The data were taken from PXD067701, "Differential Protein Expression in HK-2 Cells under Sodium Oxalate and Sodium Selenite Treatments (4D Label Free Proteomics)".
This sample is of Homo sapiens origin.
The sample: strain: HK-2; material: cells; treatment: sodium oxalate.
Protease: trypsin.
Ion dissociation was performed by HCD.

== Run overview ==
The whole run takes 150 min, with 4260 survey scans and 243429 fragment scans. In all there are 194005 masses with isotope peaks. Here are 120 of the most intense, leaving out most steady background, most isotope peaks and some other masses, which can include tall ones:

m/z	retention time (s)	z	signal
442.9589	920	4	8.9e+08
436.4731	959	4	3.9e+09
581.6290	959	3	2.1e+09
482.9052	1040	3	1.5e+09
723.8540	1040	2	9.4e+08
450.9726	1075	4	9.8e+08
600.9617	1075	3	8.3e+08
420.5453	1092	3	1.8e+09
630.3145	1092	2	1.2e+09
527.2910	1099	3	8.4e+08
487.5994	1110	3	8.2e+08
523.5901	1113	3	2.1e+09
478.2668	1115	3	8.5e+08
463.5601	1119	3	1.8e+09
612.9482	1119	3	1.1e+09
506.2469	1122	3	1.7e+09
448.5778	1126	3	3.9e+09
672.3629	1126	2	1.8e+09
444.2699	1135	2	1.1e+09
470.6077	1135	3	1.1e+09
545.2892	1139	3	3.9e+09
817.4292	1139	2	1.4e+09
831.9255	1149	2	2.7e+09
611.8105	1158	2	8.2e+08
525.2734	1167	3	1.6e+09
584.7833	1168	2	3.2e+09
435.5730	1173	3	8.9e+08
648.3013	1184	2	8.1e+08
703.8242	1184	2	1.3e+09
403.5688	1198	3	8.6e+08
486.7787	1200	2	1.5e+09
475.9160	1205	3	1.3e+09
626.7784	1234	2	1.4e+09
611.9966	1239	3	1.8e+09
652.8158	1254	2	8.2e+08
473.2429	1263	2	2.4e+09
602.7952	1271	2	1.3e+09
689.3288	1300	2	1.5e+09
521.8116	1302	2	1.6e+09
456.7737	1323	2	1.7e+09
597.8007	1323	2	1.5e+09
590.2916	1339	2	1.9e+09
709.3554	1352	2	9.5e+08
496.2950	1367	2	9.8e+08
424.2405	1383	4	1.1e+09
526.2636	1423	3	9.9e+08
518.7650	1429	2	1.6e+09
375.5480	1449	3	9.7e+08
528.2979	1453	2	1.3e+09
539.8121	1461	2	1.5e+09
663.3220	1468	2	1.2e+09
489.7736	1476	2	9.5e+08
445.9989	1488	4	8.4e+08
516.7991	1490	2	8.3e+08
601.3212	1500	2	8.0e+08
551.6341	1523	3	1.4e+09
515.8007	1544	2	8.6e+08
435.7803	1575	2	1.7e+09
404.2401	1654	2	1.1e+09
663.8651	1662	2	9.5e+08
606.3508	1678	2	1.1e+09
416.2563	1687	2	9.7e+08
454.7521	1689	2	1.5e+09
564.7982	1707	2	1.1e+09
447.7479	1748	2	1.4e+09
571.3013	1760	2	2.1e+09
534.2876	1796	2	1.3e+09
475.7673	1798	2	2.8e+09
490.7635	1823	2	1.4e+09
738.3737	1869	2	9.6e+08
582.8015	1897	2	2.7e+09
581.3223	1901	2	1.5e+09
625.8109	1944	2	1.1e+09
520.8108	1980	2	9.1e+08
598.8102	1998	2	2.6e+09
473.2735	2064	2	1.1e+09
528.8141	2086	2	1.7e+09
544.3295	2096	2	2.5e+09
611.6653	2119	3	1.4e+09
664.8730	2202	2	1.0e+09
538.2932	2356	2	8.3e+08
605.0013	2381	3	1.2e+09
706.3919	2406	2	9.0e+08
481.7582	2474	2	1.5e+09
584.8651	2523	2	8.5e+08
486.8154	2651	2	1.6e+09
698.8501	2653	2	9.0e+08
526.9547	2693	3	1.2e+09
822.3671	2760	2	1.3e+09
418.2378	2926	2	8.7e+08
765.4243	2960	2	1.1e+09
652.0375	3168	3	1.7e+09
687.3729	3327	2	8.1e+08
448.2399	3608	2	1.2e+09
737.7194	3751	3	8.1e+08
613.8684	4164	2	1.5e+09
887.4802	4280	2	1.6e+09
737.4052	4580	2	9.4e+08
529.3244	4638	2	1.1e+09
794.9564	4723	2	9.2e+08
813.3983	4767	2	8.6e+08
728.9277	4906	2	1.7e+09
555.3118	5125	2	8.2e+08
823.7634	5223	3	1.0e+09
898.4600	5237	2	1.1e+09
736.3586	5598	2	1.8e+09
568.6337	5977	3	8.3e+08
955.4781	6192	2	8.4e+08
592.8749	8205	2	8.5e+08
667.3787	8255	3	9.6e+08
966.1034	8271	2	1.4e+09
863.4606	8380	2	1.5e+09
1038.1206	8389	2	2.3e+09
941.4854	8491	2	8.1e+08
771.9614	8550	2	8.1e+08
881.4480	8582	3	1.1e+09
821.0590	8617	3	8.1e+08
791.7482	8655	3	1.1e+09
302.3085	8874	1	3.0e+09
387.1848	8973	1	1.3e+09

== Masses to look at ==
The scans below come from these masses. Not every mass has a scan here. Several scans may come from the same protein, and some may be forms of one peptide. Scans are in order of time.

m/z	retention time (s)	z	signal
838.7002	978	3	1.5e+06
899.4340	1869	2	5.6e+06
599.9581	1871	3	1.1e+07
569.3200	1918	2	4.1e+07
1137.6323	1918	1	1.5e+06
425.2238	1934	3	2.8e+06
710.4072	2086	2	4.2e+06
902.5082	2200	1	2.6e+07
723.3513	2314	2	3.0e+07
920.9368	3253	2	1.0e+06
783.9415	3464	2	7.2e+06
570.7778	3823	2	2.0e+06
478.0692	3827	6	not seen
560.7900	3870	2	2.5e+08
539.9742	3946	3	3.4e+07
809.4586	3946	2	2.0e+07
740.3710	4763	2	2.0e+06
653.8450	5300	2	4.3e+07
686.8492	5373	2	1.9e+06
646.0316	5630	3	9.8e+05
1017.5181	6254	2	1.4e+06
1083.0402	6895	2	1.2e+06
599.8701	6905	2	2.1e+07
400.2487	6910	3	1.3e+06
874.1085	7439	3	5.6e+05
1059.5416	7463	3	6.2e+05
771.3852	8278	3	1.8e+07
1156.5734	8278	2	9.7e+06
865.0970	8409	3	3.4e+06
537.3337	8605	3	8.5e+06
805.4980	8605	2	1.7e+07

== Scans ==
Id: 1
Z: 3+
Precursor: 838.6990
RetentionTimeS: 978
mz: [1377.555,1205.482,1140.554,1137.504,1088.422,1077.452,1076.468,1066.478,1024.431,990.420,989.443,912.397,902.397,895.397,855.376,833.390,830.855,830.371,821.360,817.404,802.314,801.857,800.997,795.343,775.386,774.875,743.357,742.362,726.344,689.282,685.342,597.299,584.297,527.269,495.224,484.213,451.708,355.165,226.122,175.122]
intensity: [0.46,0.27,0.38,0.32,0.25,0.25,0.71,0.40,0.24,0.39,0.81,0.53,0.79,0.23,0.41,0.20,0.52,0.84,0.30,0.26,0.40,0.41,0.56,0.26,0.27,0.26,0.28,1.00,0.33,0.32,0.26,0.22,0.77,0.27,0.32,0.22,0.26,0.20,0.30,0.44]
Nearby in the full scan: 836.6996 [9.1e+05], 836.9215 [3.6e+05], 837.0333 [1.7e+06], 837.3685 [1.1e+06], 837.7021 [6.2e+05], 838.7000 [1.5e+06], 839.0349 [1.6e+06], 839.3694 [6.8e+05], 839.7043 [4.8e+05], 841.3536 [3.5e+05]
Peaks accounted for: y1+ +R (175.122); y5+ (527.269); y6+ +G (584.297); y7+ +T (685.342); y8+ +G (742.362); y9+ +C[+57.0215] (902.397); y9++ (451.708); y10+ +S (989.443); y10++ (495.224); y11+ +S (1076.468); y12+ +E (1205.482); y14+ +GD (1377.555); y14++ (689.282); y22++ (1088.422); y24+++ +PQ (800.997); b5+ (597.299); b6+ +E (726.344); b7+ +E (855.376); b8+ +G (912.397); b10+ +PG (1066.478); b11+ +A (1137.504); int. PQ (226.122); int. PQE (355.165)
Ranked matches:
1. LPQEEEEGPGAGDESSC[+57.0215]GTGGGTHR [98%]

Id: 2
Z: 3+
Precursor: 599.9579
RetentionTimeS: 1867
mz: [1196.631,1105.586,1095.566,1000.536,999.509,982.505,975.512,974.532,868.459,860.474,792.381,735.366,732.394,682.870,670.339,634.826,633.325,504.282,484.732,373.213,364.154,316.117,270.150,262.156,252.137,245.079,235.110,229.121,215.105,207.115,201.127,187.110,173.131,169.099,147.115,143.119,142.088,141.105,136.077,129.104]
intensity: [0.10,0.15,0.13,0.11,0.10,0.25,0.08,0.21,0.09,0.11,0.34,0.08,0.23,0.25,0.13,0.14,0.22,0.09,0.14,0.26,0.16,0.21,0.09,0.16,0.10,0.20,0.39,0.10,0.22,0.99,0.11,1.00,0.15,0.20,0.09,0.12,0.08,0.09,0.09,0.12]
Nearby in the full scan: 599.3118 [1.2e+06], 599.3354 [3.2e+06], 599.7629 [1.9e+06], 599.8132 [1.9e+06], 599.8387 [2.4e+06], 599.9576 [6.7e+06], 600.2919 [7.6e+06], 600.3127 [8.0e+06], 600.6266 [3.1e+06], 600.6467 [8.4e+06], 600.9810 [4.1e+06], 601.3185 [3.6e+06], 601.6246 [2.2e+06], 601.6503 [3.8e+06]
Peaks accounted for: y2+ +SR (262.156); y4+ +LE (504.282); y5+ +E (633.325); y6+ +V (732.394); y7+ +K (860.474); y8+ +N (974.532); y9+ +M (1105.586); y10++ +Y (634.826); y11++ +A (670.339); y13++ +DE (792.381); b2+ +DV (215.105); a2+ (187.110); int. DEA (316.117); immonium Y (136.077)
Ranked matches:
1. DVDEAYMNKVELESR [99%]
Likely interfering peptide: SFEAPATINSASLHPEK, charge 3, m/z 600.31; its peaks: y1+ (147.115); b2+ (235.110); b3+ (364.154); y3+ (373.213); y8+ (868.459); y9+ (982.505); y11+ (1196.631)

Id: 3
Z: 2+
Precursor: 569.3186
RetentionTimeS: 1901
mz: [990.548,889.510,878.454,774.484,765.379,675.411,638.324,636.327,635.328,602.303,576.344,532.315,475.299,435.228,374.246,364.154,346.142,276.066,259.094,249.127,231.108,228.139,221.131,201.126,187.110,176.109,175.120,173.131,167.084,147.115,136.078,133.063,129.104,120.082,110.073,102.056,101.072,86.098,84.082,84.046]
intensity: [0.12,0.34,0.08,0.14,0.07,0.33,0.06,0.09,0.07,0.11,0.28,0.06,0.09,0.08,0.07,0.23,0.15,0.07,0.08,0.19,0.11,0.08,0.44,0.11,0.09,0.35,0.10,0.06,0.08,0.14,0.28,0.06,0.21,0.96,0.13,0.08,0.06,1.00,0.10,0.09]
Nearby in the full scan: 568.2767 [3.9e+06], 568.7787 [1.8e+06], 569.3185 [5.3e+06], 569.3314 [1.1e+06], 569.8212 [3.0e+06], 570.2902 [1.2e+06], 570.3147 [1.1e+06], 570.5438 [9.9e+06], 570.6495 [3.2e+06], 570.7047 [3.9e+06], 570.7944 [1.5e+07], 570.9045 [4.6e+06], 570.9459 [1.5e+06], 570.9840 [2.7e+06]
Peaks accounted for: y1+ +K (147.115); y3+ +NL (374.246); y4+ +T (475.299); y5+ +T (576.344); y6+ +V (675.411); y7+ +V (774.484); y8+ +D (889.510); y9+ +T (990.548); b2+ +FT (249.127); b3+ +D (364.154); y1-H2O+ (129.104); b3-H2O+ (346.142); a2+ (221.131); int. VT-CO (173.131); int. VT (201.126); int. NL (228.139); immonium K-NH3 (84.082); immonium L/I (86.098); immonium F (120.082)
Ranked matches:
1. FTDVVTTNLK [99%]

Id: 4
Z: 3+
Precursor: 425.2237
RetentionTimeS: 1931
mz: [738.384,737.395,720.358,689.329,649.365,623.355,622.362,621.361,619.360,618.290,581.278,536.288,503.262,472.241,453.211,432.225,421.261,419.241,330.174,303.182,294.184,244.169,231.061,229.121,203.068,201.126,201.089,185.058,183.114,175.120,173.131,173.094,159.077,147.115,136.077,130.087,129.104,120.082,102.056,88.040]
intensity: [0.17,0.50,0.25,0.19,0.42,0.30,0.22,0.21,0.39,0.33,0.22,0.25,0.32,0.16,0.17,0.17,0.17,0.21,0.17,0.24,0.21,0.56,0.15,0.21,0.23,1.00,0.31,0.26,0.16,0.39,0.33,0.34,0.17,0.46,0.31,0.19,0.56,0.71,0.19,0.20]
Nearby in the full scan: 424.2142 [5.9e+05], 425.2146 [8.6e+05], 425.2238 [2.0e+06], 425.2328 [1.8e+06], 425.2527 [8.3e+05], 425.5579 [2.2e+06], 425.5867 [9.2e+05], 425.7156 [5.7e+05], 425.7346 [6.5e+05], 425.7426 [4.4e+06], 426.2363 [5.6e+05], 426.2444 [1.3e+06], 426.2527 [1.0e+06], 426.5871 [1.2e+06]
Peaks accounted for: y1+ +R (175.120); y2+ +Q (303.182); y3+ +E (432.225); y4+ +A (503.262); y5+ +D (618.290); y6+ +A (689.329); b2+ +SL (201.126); b3+ +E (330.174); b5+ +AA (472.241); b2-H2O+ (183.114); a2+ (173.131); immonium D (88.040); immonium E (102.056)
Ranked matches:
1. SLEAAIADAEQR [99%]

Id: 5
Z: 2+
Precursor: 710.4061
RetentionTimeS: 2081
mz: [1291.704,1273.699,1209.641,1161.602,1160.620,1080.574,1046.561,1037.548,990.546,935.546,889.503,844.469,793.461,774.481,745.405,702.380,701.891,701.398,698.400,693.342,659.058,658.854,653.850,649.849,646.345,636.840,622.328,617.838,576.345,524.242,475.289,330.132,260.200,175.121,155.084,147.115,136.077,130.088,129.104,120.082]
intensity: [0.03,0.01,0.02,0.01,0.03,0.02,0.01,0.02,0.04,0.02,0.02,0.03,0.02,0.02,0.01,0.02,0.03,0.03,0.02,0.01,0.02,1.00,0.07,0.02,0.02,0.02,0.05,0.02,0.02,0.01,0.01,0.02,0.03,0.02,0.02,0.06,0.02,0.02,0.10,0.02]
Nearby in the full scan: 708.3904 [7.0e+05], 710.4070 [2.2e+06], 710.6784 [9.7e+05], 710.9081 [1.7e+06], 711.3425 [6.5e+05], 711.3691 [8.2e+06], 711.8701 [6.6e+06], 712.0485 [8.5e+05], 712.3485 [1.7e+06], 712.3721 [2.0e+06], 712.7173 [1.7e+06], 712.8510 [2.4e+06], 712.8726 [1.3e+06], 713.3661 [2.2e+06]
Compared with scan 3, the neutral mass is about 282.18 Da heavier. The peaks in common include scan 3's y1+, y4+, y5+, y7+, y8+ and y9+.
Peaks accounted for: y1+ +K (147.115); y2+ +L (260.200); y4+ +TN (475.289); y5+ +T (576.345); y7+ +VV (774.481); y8+ +D (889.503); y9+ +T (990.546); y11++ +PF (617.838); y12+ +G (1291.704); y12++ (646.345); b7+ (745.405); b8+ +V (844.469); b10+ +TT (1046.561); b11+ +N (1160.620); b12+ +L (1273.699); y1-H2O+ (129.104); y1-NH3+ (130.088); p-H2O++ (701.398); p-NH3++ (701.891); immonium F (120.082)
Ranked matches:
1. KGPFTDVVTTNLK [99%]

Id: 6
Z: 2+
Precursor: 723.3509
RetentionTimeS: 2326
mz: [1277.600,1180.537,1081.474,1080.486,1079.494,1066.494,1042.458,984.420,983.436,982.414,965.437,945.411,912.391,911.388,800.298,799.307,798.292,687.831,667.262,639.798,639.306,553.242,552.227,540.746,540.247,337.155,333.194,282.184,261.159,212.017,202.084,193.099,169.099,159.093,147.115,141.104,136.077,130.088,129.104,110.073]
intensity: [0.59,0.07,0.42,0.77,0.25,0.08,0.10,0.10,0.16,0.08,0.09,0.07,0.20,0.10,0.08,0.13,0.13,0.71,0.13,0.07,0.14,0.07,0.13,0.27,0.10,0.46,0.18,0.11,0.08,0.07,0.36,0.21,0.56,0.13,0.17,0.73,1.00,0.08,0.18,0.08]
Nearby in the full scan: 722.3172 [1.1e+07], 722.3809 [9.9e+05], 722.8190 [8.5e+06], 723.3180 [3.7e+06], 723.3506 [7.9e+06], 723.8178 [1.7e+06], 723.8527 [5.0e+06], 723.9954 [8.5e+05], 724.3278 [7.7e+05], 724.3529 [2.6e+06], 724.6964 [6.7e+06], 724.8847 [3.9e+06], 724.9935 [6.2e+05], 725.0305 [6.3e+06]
Peaks accounted for: y1+ +K (147.115); y2+ +W (333.194); y8+ (965.437); y9+ +T (1066.494); y10+ +N (1180.537); y11+ +P (1277.600); y11++ (639.306); y12++ +P (687.831); b2+ +AP (169.099); y1-H2O+ (129.104); y1-NH3+ (130.088); a2+ (141.104); immonium W (159.093)
Ranked matches:
1. APPNTSDMEAVWK [99%]

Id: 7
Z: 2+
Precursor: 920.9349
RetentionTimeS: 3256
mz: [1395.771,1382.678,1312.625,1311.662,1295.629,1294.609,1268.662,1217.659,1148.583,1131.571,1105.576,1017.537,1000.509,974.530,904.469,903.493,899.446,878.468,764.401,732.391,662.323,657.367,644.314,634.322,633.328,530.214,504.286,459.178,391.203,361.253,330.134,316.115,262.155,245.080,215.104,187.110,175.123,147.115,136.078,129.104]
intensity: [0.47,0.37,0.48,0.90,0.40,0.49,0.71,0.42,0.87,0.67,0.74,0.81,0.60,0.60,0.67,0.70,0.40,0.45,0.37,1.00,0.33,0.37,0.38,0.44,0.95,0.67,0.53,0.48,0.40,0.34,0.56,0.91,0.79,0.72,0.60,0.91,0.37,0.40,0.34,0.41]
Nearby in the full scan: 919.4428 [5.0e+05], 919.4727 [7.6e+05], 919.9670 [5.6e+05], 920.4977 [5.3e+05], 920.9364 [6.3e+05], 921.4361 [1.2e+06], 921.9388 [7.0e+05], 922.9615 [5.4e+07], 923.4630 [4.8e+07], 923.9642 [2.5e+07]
Relative to scan 2, the neutral mass is about 43.00 Da heavier. Recurring here: scan 2's b2+, y2+, y4+, y5+ and y6+. Shifted by that mass: scan 2's y7+ to 903.493, y8+ to 1017.537, y9+ to 1148.583.
Peaks accounted for: y1+ +R (175.123); y2+ +S (262.155); y3+ +E (391.203); y4+ +L (504.286); y5+ +E (633.328); y6+ +V (732.391); y7+ +K[+43.0058] (903.493); y8+ +N (1017.537); y9+ +M (1148.583); y10+ +Y (1311.662); y11+ +A (1382.678); b2+ +DV (215.104); b3+ +D (330.134); b4+ +E (459.178); b5+ +A (530.214); y8-NH3+ (1000.509); y9-NH3+ (1131.571); y10-NH3+ (1294.609); a2+ (187.110); int. DE (245.080); int. DEA (316.115); immonium Y (136.078)
Ranked matches:
1. DVDEAYMNK[+43.0058]VELESR [90%]

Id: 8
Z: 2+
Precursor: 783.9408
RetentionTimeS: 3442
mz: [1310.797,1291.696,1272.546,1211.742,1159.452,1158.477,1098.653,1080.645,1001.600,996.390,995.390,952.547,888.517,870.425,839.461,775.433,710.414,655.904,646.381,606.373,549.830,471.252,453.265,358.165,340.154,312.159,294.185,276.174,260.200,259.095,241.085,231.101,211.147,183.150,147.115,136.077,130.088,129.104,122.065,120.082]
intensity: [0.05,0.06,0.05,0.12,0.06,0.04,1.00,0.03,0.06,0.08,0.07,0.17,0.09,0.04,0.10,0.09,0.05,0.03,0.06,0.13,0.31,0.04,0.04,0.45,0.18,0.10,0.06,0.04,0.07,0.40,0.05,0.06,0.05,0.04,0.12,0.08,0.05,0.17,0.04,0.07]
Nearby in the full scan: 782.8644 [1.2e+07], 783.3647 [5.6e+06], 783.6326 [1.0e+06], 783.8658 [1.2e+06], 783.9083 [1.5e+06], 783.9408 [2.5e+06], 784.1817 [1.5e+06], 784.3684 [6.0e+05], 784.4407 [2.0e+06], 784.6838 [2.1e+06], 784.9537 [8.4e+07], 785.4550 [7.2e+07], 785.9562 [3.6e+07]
Relative to scan 5, this peptide measures about 147.07 Da heavier. Shared peaks include scan 5's y1+, y2+ and y12+.
Peaks accounted for: y1+ +K (147.115); y2+ +L (260.200); y12+ (1291.696); b2+ +FK (276.174); y1-H2O+ (129.104); y1-NH3+ (130.088); immonium F (120.082)
Ranked matches:
1. FKGPFTDVVTTNLK [60%]

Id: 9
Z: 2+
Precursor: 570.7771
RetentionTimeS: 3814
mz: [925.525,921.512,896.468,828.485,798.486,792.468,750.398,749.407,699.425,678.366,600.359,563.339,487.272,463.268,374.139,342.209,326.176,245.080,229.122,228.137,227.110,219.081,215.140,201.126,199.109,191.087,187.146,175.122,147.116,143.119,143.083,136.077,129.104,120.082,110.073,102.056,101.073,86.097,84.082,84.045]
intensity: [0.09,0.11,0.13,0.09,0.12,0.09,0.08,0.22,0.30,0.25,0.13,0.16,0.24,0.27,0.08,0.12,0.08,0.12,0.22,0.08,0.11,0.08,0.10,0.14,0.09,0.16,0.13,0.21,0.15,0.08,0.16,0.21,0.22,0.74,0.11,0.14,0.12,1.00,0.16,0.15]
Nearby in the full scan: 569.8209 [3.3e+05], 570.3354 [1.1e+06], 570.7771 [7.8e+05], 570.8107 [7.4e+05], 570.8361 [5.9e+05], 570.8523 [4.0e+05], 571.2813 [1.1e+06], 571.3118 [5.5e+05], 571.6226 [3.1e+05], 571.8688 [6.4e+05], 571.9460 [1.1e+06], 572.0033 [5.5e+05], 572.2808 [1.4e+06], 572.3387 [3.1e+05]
Peaks accounted for: y1+ +R (175.122); y4+ +QFL (563.339); y5+ +D (678.366); y6+ +A (749.407); y7+ +F (896.468); b2+ +ED (245.080); b3-H2O+ (374.139); a1+ (102.056); immonium E-H2O (84.045); immonium L/I (86.097); immonium Q (101.073); immonium F (120.082)
Ranked matches:
1. EDFADQFLR [99%]

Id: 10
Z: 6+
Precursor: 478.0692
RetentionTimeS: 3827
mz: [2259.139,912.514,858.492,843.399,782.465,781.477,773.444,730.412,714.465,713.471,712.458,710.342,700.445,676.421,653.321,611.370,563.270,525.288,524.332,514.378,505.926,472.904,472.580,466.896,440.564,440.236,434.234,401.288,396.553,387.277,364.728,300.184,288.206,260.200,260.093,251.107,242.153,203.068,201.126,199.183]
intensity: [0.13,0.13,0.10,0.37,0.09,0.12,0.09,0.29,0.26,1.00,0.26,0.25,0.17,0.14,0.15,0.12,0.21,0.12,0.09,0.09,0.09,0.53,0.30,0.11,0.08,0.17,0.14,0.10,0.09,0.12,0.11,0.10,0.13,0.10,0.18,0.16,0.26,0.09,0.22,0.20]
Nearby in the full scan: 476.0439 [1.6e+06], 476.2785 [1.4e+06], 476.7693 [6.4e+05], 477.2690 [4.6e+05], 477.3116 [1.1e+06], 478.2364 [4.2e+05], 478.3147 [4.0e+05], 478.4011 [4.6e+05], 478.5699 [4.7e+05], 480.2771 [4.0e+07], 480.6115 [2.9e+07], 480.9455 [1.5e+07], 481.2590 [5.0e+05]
Peaks accounted for: y2+ +LR (288.206); y3+ +V (387.277); y4+ +H (524.332); y5+ +S (611.370); y6+++ +I (242.153); y7+ +G (781.477); y8+ +M (912.514); y9++ +H (525.288); y12+++ +DDH (472.904); y13+++ +V (505.926); y19+ (2259.139); b2+ +SD (203.068); b3+ +G (260.093)
Ranked matches:
1. SDGFPTYHLAC[+57.0215]VVDDHHMGISHVLR [90%]

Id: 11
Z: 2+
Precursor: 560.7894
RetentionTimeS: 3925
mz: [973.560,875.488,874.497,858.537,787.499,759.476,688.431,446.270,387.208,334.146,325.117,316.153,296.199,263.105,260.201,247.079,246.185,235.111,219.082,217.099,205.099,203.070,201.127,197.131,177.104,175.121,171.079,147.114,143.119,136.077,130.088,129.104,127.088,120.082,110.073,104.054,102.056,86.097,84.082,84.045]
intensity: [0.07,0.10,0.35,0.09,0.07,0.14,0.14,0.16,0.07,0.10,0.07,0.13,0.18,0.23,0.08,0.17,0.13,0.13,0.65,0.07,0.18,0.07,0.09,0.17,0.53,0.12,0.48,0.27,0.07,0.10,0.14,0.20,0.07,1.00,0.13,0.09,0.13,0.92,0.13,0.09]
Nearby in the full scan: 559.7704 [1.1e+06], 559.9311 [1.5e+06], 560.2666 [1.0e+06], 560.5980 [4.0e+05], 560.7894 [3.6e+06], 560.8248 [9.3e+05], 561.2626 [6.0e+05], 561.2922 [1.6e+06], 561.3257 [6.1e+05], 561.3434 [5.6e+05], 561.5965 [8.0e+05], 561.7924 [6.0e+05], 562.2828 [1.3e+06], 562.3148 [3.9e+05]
Peaks accounted for: y1+ +K (147.114); y2+ +V (246.185); y4+ +AE (446.270); y7+ +SII (759.476); y8+ +D (874.497); b2+ +DM (247.079); y1-H2O+ (129.104); y1-NH3+ (130.088); a2+ (219.082); int. DSI (316.153); immonium E-H2O (84.045); immonium K-NH3 (84.082); immonium L/I (86.097); immonium E (102.056); immonium M (104.054)
Ranked matches:
1. DMDSIIAEVK [80%]

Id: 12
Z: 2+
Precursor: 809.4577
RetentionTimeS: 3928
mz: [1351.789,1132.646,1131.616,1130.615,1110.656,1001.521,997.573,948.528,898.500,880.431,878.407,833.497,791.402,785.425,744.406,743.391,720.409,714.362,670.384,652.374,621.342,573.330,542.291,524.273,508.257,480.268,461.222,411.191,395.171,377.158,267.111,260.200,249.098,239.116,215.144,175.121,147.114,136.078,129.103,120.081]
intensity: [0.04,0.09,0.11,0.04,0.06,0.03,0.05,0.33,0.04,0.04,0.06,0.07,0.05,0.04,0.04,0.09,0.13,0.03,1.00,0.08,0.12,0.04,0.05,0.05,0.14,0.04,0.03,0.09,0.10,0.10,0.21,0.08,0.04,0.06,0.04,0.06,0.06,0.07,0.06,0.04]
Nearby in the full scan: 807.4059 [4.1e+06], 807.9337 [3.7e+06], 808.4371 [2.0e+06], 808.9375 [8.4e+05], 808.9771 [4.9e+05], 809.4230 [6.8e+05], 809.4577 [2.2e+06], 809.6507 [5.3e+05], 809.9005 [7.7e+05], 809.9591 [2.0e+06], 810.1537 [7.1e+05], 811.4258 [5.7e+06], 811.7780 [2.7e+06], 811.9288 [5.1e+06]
Peaks accounted for: y1+ +K (147.114); y2+ +L (260.200); y5+ +PTD (573.330); y6+ +P (670.384); y8+ +LD (898.500); y9+ +V (997.573); y10+ +L (1110.656); y12+ +QI (1351.789); b2+ +HE (267.111); b3+ +Q (395.171); b4+ +I (508.257); b5+ +L (621.342); b6+ +V (720.409); b7+ +L (833.497); b8+ +D (948.528); y1-H2O+ (129.103); y6-H2O+ (652.374); b2-H2O+ (249.098); b3-H2O+ (377.158); a2+ (239.116); int. DPPT (411.191); int. PPTDL (524.273)
Ranked matches:
1. HEQILVLDPPTDLK [99%]

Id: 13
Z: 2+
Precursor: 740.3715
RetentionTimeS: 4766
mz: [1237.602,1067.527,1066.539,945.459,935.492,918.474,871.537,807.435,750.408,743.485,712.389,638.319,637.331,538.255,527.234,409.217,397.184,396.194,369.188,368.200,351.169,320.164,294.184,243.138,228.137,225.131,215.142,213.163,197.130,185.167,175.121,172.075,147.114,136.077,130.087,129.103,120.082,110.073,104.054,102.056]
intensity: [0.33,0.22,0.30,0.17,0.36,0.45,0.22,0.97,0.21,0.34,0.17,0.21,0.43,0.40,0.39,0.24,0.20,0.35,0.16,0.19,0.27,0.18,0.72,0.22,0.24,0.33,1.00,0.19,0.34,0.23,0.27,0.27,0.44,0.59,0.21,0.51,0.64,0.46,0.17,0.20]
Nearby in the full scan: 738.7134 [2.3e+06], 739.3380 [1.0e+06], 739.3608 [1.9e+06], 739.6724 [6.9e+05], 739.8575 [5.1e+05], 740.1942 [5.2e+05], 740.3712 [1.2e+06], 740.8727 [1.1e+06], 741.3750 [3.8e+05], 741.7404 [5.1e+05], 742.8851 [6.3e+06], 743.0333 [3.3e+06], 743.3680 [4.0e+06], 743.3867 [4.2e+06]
Peaks accounted for: y1+ +K (147.114); y2+ +F (294.184); y3+ +D (409.217); y4+ +E (538.255); y5+ +V (637.331); y6+ +L (750.408); y7+ +G (807.435); y8+ +Q (935.492); y9+ +M (1066.539); y11+ +GN (1237.602); b2+ +EL (243.138); y1-H2O+ (129.103); y1-NH3+ (130.087); y8-NH3+ (918.474); b4-H2O+ (396.194); b5-H2O+ (527.234); a1+ (102.056); a2+ (215.142); int. GN (172.075); int. LV-CO (185.167); int. LV (213.163); immonium M (104.054); immonium F (120.082)
Ranked matches:
1. ELGNMQGLVEDFK [99%]

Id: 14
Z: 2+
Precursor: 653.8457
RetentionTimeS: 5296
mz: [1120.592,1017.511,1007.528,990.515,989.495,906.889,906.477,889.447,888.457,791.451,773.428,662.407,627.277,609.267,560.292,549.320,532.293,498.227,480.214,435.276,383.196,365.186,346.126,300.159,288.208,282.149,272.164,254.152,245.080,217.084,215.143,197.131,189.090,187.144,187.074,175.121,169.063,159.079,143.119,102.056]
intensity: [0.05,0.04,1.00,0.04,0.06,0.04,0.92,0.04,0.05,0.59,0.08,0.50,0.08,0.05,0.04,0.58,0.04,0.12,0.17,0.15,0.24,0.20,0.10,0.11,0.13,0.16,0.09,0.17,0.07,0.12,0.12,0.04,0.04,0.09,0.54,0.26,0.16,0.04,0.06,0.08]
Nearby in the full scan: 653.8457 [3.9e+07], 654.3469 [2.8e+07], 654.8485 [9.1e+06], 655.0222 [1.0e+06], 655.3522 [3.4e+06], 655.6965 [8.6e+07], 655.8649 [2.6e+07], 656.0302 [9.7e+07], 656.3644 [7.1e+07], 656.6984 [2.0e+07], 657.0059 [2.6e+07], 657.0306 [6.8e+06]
Peaks accounted for: y1+ +R (175.121); y2+ +L (288.208); y3+ +F (435.276); y4+ +N (549.320); y5+ +I (662.407); y6+ +E (791.451); y7+ +D (906.477); y8+ +T (1007.528); b2+ +EG (187.074); b3+ +L (300.159); y4-NH3+ (532.293); y7-NH3+ (889.447); b2-H2O+ (169.063); b3-H2O+ (282.149); b4-H2O+ (383.196); b5-H2O+ (498.227); a1+ (102.056); a2+ (159.079); a3+ (272.164); int. TD-CO (189.090); int. LT-H2O (197.131); int. LT (215.143); int. TD (217.084); int. DE (245.080); int. TDE (346.126)
Ranked matches:
1. EGLTDEINFLR [99%]

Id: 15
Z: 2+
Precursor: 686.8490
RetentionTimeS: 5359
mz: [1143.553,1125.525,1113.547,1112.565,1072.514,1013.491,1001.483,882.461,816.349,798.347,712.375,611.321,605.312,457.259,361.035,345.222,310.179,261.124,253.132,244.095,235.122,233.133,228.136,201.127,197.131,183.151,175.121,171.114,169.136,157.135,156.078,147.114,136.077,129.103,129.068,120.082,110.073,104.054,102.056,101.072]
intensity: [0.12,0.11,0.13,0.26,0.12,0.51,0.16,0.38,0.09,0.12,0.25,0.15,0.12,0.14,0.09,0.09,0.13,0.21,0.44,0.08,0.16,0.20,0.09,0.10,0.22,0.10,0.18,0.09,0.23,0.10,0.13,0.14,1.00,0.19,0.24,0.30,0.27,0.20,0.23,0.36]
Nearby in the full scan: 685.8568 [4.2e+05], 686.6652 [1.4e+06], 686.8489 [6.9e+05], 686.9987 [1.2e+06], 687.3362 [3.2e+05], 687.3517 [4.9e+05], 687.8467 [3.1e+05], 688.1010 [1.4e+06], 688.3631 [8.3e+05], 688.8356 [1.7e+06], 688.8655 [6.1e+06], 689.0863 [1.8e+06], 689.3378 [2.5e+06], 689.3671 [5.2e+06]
Peaks accounted for: y1+ +R (175.121); y7+ (882.461); y8+ +M (1013.491); y9+ +V (1112.565); y10++ +P (605.312); b2+ +YP (261.124); a2+ (233.133); int. PV-CO (169.136); int. PV (197.131); int. QV (228.136); immonium Q (101.072); immonium E (102.056); immonium M (104.054); immonium F (120.082); immonium Y (136.077)
Ranked matches:
1. YPVMGFEFQVR [99%]

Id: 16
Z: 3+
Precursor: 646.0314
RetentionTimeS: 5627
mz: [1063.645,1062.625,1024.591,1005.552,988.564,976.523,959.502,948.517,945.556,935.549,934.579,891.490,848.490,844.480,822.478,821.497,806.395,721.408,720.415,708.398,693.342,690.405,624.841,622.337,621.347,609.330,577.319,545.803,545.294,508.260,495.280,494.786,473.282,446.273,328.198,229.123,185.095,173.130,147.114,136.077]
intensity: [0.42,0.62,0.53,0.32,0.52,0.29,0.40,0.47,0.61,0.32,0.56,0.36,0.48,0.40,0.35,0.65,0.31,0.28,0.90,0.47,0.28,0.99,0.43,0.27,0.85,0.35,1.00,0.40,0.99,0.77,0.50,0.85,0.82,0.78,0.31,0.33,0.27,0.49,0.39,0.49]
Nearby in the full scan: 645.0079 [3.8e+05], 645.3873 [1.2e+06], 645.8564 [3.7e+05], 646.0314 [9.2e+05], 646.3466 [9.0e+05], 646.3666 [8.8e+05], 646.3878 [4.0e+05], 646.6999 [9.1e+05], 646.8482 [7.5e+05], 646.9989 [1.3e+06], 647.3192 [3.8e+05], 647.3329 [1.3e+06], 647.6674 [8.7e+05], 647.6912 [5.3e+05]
Peaks accounted for: y8+ (988.564); y8++ (494.786); b4+ (508.260); b5+ +L (621.347); b6+ +V (720.415); b8+ +LD (948.517); b11++ +PPT (622.337); y15-NH3++ (891.490)
Ranked matches:
1. HEQILVLDPPTDLKFK[+43.0058] [25%]
2. HEQILVLDPPTDLK[+43.0058]FK [15%]
The fragments leave the site open.

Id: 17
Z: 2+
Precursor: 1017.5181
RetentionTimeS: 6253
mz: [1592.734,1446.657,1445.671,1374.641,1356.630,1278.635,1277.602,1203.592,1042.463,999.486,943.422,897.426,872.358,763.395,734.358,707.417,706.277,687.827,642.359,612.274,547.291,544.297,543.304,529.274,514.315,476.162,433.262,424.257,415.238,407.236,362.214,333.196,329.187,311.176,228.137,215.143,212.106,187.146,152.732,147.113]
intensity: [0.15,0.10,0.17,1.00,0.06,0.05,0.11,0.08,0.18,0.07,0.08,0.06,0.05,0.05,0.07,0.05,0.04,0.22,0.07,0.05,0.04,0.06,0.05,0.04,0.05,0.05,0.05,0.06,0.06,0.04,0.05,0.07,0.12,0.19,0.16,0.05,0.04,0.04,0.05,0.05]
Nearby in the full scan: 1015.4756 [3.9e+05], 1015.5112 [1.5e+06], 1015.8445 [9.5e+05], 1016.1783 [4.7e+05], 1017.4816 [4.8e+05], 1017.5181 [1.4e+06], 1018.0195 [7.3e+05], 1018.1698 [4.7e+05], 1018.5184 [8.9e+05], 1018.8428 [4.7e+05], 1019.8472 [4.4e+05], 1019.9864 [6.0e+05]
Against scan 6, the neutral mass is about 588.33 Da heavier. The peaks in common include scan 6's y1+, y2+, y11+ and y12++.
Peaks accounted for: y1+ +K (147.113); y2+ +W (333.196); y6+ (763.395); y11+ (1277.602); y12+ +P (1374.641); y12++ (687.827); y13+ +A (1445.671); y14+ +F (1592.734); b2+ +VQ (228.137); b3+ +T (329.187); y3-NH3+ (415.238); y12-H2O+ (1356.630); b3-H2O+ (311.176); b4-H2O+ (424.257); b6-H2O+ (642.359); int. TI-CO (187.146); int. PN (212.106); int. TI (215.143)
Ranked matches:
1. VQTIFAPPNTSDMEAVWK [99%]

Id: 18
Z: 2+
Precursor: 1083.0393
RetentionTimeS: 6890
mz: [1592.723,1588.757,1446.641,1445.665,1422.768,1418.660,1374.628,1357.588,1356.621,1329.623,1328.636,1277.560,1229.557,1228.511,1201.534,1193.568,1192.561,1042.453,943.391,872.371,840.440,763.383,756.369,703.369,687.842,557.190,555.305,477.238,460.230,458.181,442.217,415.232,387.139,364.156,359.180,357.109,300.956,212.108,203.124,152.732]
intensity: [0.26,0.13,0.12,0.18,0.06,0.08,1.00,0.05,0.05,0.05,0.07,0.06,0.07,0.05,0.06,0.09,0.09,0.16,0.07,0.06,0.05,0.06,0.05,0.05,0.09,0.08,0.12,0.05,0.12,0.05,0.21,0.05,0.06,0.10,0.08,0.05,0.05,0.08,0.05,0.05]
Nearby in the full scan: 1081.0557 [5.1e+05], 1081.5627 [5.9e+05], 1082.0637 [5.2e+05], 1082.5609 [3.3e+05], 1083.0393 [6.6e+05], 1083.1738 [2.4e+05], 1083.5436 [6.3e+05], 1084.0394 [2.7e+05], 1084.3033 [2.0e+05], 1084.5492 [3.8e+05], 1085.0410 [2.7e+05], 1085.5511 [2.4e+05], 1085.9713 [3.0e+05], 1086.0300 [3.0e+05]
Compared with scan 17, this peptide measures about 131.04 Da heavier. The peaks in common include scan 17's y6+, y12+, y13+ and y14+. Moved by the same mass: scan 17's b2+ to 359.180 (b3+ here), b3+ to 460.230 (b4+ here).
Peaks accounted for: y6+ (763.383); y11+ (1277.560); y12+ +P (1374.628); y13+ +A (1445.665); y14+ +F (1592.723); b3+ +MVQ (359.180); b4+ +T (460.230); y3-NH3+ (415.232); y12-H2O+ (1356.621); y12-NH3+ (1357.588); b4-H2O+ (442.217); b5-H2O+ (555.305); a2+ (203.124)
Ranked matches:
1. MVQTIFAPPNTSDMEAVWK [90%]

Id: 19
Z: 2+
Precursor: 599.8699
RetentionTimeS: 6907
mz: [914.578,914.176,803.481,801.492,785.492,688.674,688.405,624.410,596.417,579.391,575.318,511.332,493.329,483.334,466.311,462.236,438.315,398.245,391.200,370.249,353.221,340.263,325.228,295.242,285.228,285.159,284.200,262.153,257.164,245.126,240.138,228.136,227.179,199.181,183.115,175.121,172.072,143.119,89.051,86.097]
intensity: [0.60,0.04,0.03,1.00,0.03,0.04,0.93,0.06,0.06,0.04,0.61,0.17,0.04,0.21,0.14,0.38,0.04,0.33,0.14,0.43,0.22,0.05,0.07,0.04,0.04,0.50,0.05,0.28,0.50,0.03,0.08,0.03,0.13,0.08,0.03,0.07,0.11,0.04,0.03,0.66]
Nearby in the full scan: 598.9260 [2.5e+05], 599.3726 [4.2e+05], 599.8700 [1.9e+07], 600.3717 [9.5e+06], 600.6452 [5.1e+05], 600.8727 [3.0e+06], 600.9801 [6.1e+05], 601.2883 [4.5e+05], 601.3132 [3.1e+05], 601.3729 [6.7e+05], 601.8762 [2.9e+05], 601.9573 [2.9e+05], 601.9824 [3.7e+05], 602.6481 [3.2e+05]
Peaks accounted for: y1+ +R (175.121); y2+ +S (262.153); y3+ +E (391.200); y4+ +A (462.236); y5+ +L (575.318); y6+ +L (688.405); y7+ +L (801.492); y8+ +L (914.578); b3+ +GGG (172.072); b4+ +L (285.159); b5+ +L (398.245); b6+ +L (511.332); b7+ +L (624.410); y2-NH3+ (245.126); a4+ (257.164); a5+ (370.249); a6+ (483.334); a7+ (596.417); int. LL-CO (199.181); int. LL (227.179); int. GGL (228.136); int. GLL (284.200); int. LLL (340.263); immonium L/I (86.097)
Ranked matches:
1. GGGLLLLLAESR [99%]

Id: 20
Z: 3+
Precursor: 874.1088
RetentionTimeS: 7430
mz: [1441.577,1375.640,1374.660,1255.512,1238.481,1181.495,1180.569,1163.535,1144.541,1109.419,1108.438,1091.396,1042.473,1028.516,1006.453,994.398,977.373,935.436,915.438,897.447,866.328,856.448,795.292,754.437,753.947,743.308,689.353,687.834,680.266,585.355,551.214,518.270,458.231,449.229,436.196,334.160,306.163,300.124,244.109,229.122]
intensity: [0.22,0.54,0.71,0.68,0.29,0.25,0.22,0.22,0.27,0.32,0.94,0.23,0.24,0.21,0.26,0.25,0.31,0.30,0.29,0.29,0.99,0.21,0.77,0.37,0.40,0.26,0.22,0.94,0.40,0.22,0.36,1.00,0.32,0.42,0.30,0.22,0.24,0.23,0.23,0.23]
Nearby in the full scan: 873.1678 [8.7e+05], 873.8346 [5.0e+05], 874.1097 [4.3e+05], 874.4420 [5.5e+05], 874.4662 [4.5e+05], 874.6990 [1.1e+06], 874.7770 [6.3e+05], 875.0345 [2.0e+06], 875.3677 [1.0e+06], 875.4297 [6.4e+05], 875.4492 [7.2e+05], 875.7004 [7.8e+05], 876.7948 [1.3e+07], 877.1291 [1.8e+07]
Peaks accounted for: none
Ranked matches: no peptide assigned

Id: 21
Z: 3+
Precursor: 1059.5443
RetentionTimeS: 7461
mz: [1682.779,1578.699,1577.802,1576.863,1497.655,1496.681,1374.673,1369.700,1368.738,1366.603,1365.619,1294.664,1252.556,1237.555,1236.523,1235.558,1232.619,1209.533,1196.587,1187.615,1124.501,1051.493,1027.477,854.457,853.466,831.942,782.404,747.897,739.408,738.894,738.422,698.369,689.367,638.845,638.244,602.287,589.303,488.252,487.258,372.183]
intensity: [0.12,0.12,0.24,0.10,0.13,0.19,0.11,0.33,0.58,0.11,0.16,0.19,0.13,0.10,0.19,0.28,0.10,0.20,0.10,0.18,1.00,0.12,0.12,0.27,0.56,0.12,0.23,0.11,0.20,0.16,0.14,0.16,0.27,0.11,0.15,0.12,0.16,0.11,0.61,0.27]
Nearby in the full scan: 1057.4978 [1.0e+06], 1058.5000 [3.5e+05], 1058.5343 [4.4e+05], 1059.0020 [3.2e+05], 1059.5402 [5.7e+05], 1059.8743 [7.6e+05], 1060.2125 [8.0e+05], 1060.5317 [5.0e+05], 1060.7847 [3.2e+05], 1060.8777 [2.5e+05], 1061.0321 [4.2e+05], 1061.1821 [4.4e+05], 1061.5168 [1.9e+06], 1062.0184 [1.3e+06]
Peaks accounted for: y4+ (487.258); y5+ +D (602.287); y9+ (1124.501); y10+ +Q (1252.556); y11+ +L (1365.619); y12+ +M (1496.681); y14+ +SV (1682.779); b7+ (738.422); b8+ +D (853.466); b13+ (1294.664); b14++ +T (698.369); b15++ +V (747.897); y3-H2O+ (372.183); y13-NH3+ (1578.699); b12-H2O++ (589.303); b13-H2O++ (638.845); b14-H2O++ (689.367); b15-H2O++ (738.894); b16-H2O++ (782.404); b17-H2O++ (831.942)
Ranked matches:
1. RPNSGIIDPGSTVTVSVMLQPFDYDPNEK [90%]

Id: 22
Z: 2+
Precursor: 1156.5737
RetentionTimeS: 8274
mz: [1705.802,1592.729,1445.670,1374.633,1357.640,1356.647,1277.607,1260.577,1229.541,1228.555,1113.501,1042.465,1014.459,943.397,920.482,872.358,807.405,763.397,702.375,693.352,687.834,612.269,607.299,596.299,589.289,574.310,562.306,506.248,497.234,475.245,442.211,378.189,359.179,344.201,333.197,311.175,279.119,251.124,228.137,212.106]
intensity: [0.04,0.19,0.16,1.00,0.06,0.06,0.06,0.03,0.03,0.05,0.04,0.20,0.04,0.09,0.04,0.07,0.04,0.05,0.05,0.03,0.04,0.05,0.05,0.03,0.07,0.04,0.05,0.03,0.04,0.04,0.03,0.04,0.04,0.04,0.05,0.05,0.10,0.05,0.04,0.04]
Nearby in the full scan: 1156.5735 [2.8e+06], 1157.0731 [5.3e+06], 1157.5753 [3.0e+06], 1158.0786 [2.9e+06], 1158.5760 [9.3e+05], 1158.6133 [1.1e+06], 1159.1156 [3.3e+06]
Relative to scan 18, this peptide measures about 147.07 Da heavier. Shared peaks include that scan's y6+, y12+, y13+ and y14+. Moved by the same mass: scan 18's b3+ to 506.248 (b4+ here), b4+ to 607.299 (b5+ here).
Peaks accounted for: y2+ +WK (333.197); y6+ (763.397); y11+ (1277.607); y12+ +P (1374.633); y12++ (687.834); y13+ +A (1445.670); y14+ +F (1592.729); y15+ +I (1705.802); b2+ +FM (279.119); b3+ +V (378.189); b4+ +Q (506.248); b5+ +T (607.299); y11-NH3+ (1260.577); y12-H2O+ (1356.647); y12-NH3+ (1357.640); b5-H2O+ (589.289); b6-H2O+ (702.375); b8-H2O+ (920.482); a2+ (251.124); int. PN (212.106); int. VQ (228.137); int. MVQ (359.179); int. PPNTSD (612.269)
Ranked matches:
1. FMVQTIFAPPNTSDMEAVWK [90%]

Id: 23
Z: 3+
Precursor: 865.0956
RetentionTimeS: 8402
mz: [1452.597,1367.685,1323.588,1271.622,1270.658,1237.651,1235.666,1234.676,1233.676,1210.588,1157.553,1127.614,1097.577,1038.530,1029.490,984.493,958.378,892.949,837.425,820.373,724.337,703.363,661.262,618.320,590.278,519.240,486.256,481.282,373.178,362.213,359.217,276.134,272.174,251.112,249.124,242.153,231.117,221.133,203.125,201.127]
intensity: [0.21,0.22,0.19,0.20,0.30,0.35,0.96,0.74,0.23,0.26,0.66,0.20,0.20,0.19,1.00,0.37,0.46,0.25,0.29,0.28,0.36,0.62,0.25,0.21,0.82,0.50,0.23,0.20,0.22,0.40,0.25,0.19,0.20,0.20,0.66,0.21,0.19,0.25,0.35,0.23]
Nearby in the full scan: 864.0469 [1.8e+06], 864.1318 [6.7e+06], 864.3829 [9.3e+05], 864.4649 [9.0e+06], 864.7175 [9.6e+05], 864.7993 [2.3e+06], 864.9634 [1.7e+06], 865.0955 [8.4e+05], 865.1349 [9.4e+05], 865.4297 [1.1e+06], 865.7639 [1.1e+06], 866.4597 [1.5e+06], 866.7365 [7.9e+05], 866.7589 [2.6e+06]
Peaks accounted for: y2+ +PR (272.174); y4+ +C[+57.0215]S (519.240); y5+ +A (590.278); y6+ +L (703.363); y8+ +YY (1029.490); y9+ +Q (1157.553); b2+ +MV (231.117); a2+ (203.125); int. LSGD (373.178)
Ranked matches:
1. MVEEYSVLSGDILQYYLAC[+57.0215]SPR [90%]

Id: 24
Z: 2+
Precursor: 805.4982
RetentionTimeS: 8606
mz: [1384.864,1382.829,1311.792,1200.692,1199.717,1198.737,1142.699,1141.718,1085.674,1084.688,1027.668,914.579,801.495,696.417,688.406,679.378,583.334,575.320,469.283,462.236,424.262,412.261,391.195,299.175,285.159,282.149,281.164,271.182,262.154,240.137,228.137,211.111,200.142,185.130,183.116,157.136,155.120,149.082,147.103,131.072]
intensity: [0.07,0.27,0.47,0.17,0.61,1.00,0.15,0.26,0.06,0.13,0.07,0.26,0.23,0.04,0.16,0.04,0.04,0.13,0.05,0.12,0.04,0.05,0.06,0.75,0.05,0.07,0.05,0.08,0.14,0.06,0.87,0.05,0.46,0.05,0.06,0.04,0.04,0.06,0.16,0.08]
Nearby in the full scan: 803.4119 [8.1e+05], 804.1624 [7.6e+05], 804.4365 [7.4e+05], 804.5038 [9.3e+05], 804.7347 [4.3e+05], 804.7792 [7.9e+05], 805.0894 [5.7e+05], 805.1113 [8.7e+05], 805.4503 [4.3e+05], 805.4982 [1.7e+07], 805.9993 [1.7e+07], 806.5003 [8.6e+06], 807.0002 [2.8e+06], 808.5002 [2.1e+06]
Against scan 19, the neutral mass is about 411.26 Da heavier. The peaks in common include scan 19's y2+, y3+, y4+, y5+, y6+, y7+ and y8+. Moved by the same mass: that scan's b3+ to 583.334 (b7+ here), b4+ to 696.417 (b8+ here).
Peaks accounted for: y2+ +SR (262.154); y3+ +E (391.195); y4+ +A (462.236); y5+ +L (575.320); y6+ +L (688.406); y7+ +L (801.495); y8+ +L (914.579); y9+ +L (1027.668); y10+ +G (1084.688); y11+ +G (1141.718); y12+ +G (1198.737); b2+ +NL (228.137); b3+ +A (299.175); b4+ +L (412.261); b5+ +G (469.283); b7+ +GG (583.334); b8+ +L (696.417); b2-NH3+ (211.111); b3-H2O+ (281.164); b3-NH3+ (282.149); b8-NH3+ (679.378); a2+ (200.142); a3+ (271.182); int. LA-CO (157.136); int. LA (185.130); int. LGGG (285.159)
Ranked matches:
1. NLALGGGLLLLLAESR [99%]

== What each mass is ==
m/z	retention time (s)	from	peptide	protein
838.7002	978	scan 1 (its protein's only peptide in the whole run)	LPQEEEEGPGAGDESSC[+57.0215]GTGGGTHR	SRCAP (rests on one peptide)
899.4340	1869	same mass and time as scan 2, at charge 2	DVDEAYMNKVELESR	KRT8 (or a close relative)
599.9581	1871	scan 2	DVDEAYMNKVELESR	KRT8 (or a close relative)
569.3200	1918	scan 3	FTDVVTTNLK	VAPA (or a close relative)
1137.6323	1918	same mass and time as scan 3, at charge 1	FTDVVTTNLK	VAPA (or a close relative)
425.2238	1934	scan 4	SLEAAIADAEQR	KRT8 (or a close relative)
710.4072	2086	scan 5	KGPFTDVVTTNLK	VAPA
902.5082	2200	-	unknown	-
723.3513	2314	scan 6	APPNTSDMEAVWK	VAPA
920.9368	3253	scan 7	DVDEAYMNK[+43.0058]VELESR	KRT8 (or a close relative)
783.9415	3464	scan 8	FKGPFTDVVTTNLK (uncertain)	VAPA, if the peptide is right
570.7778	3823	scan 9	EDFADQFLR	SURF4
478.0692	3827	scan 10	SDGFPTYHLAC[+57.0215]VVDDHHMGISHVLR	EARS2
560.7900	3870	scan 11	DMDSIIAEVK (uncertain)	KRT8 (or a close relative), if the peptide is right
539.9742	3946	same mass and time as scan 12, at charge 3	HEQILVLDPPTDLK	VAPA
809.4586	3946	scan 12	HEQILVLDPPTDLK	VAPA
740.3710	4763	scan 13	ELGNMQGLVEDFK	KRT8 (or a close relative)
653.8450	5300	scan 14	EGLTDEINFLR	KRT8 (or a close relative)
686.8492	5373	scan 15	YPVMGFEFQVR	WDFY1
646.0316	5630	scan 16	HEQILVLDPPTDLKFK[+43.0058] (only a guess)	VAPA, if the peptide is right
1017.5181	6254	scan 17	VQTIFAPPNTSDMEAVWK	VAPA
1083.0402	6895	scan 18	MVQTIFAPPNTSDMEAVWK	VAPA
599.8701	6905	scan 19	GGGLLLLLAESR	SURF4
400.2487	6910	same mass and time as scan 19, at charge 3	GGGLLLLLAESR	SURF4
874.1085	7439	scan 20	unknown	-
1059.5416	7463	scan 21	RPNSGIIDPGSTVTVSVMLQPFDYDPNEK	VAPA
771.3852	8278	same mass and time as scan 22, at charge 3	FMVQTIFAPPNTSDMEAVWK	VAPA
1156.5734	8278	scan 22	FMVQTIFAPPNTSDMEAVWK	VAPA
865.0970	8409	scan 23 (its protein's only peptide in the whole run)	MVEEYSVLSGDILQYYLAC[+57.0215]SPR	TTYH3 (rests on one peptide)
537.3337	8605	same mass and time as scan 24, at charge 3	NLALGGGLLLLLAESR	SURF4
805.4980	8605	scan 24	NLALGGGLLLLLAESR	SURF4

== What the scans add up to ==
- Scans 2, 4, 7, 13 and 14: 4 peptides of Keratin, type II cytoskeletal 8 (KRT8, P05787). These scans cover residues 164-176, 199-213, 215-225 and 330-341 of its 483 residues. Scan 11 may belong here too.
- Scans 3, 5, 6, 12, 17, 18, 21 and 22: 8 peptides of Vesicle-associated membrane protein-associated protein A (VAPA, Q9P0L0). These scans cover residues 11-24, 26-38, 62-90 and 95-114 of its 249 residues. 1 of the peptides could also come from a close relative. Scans 8 and 16 may belong here too.
- Scans 9, 19 and 24: 3 peptides of Surfeit locus protein 4 (SURF4, O15260). These scans cover residues 11-19 and 120-135 of its 269 residues.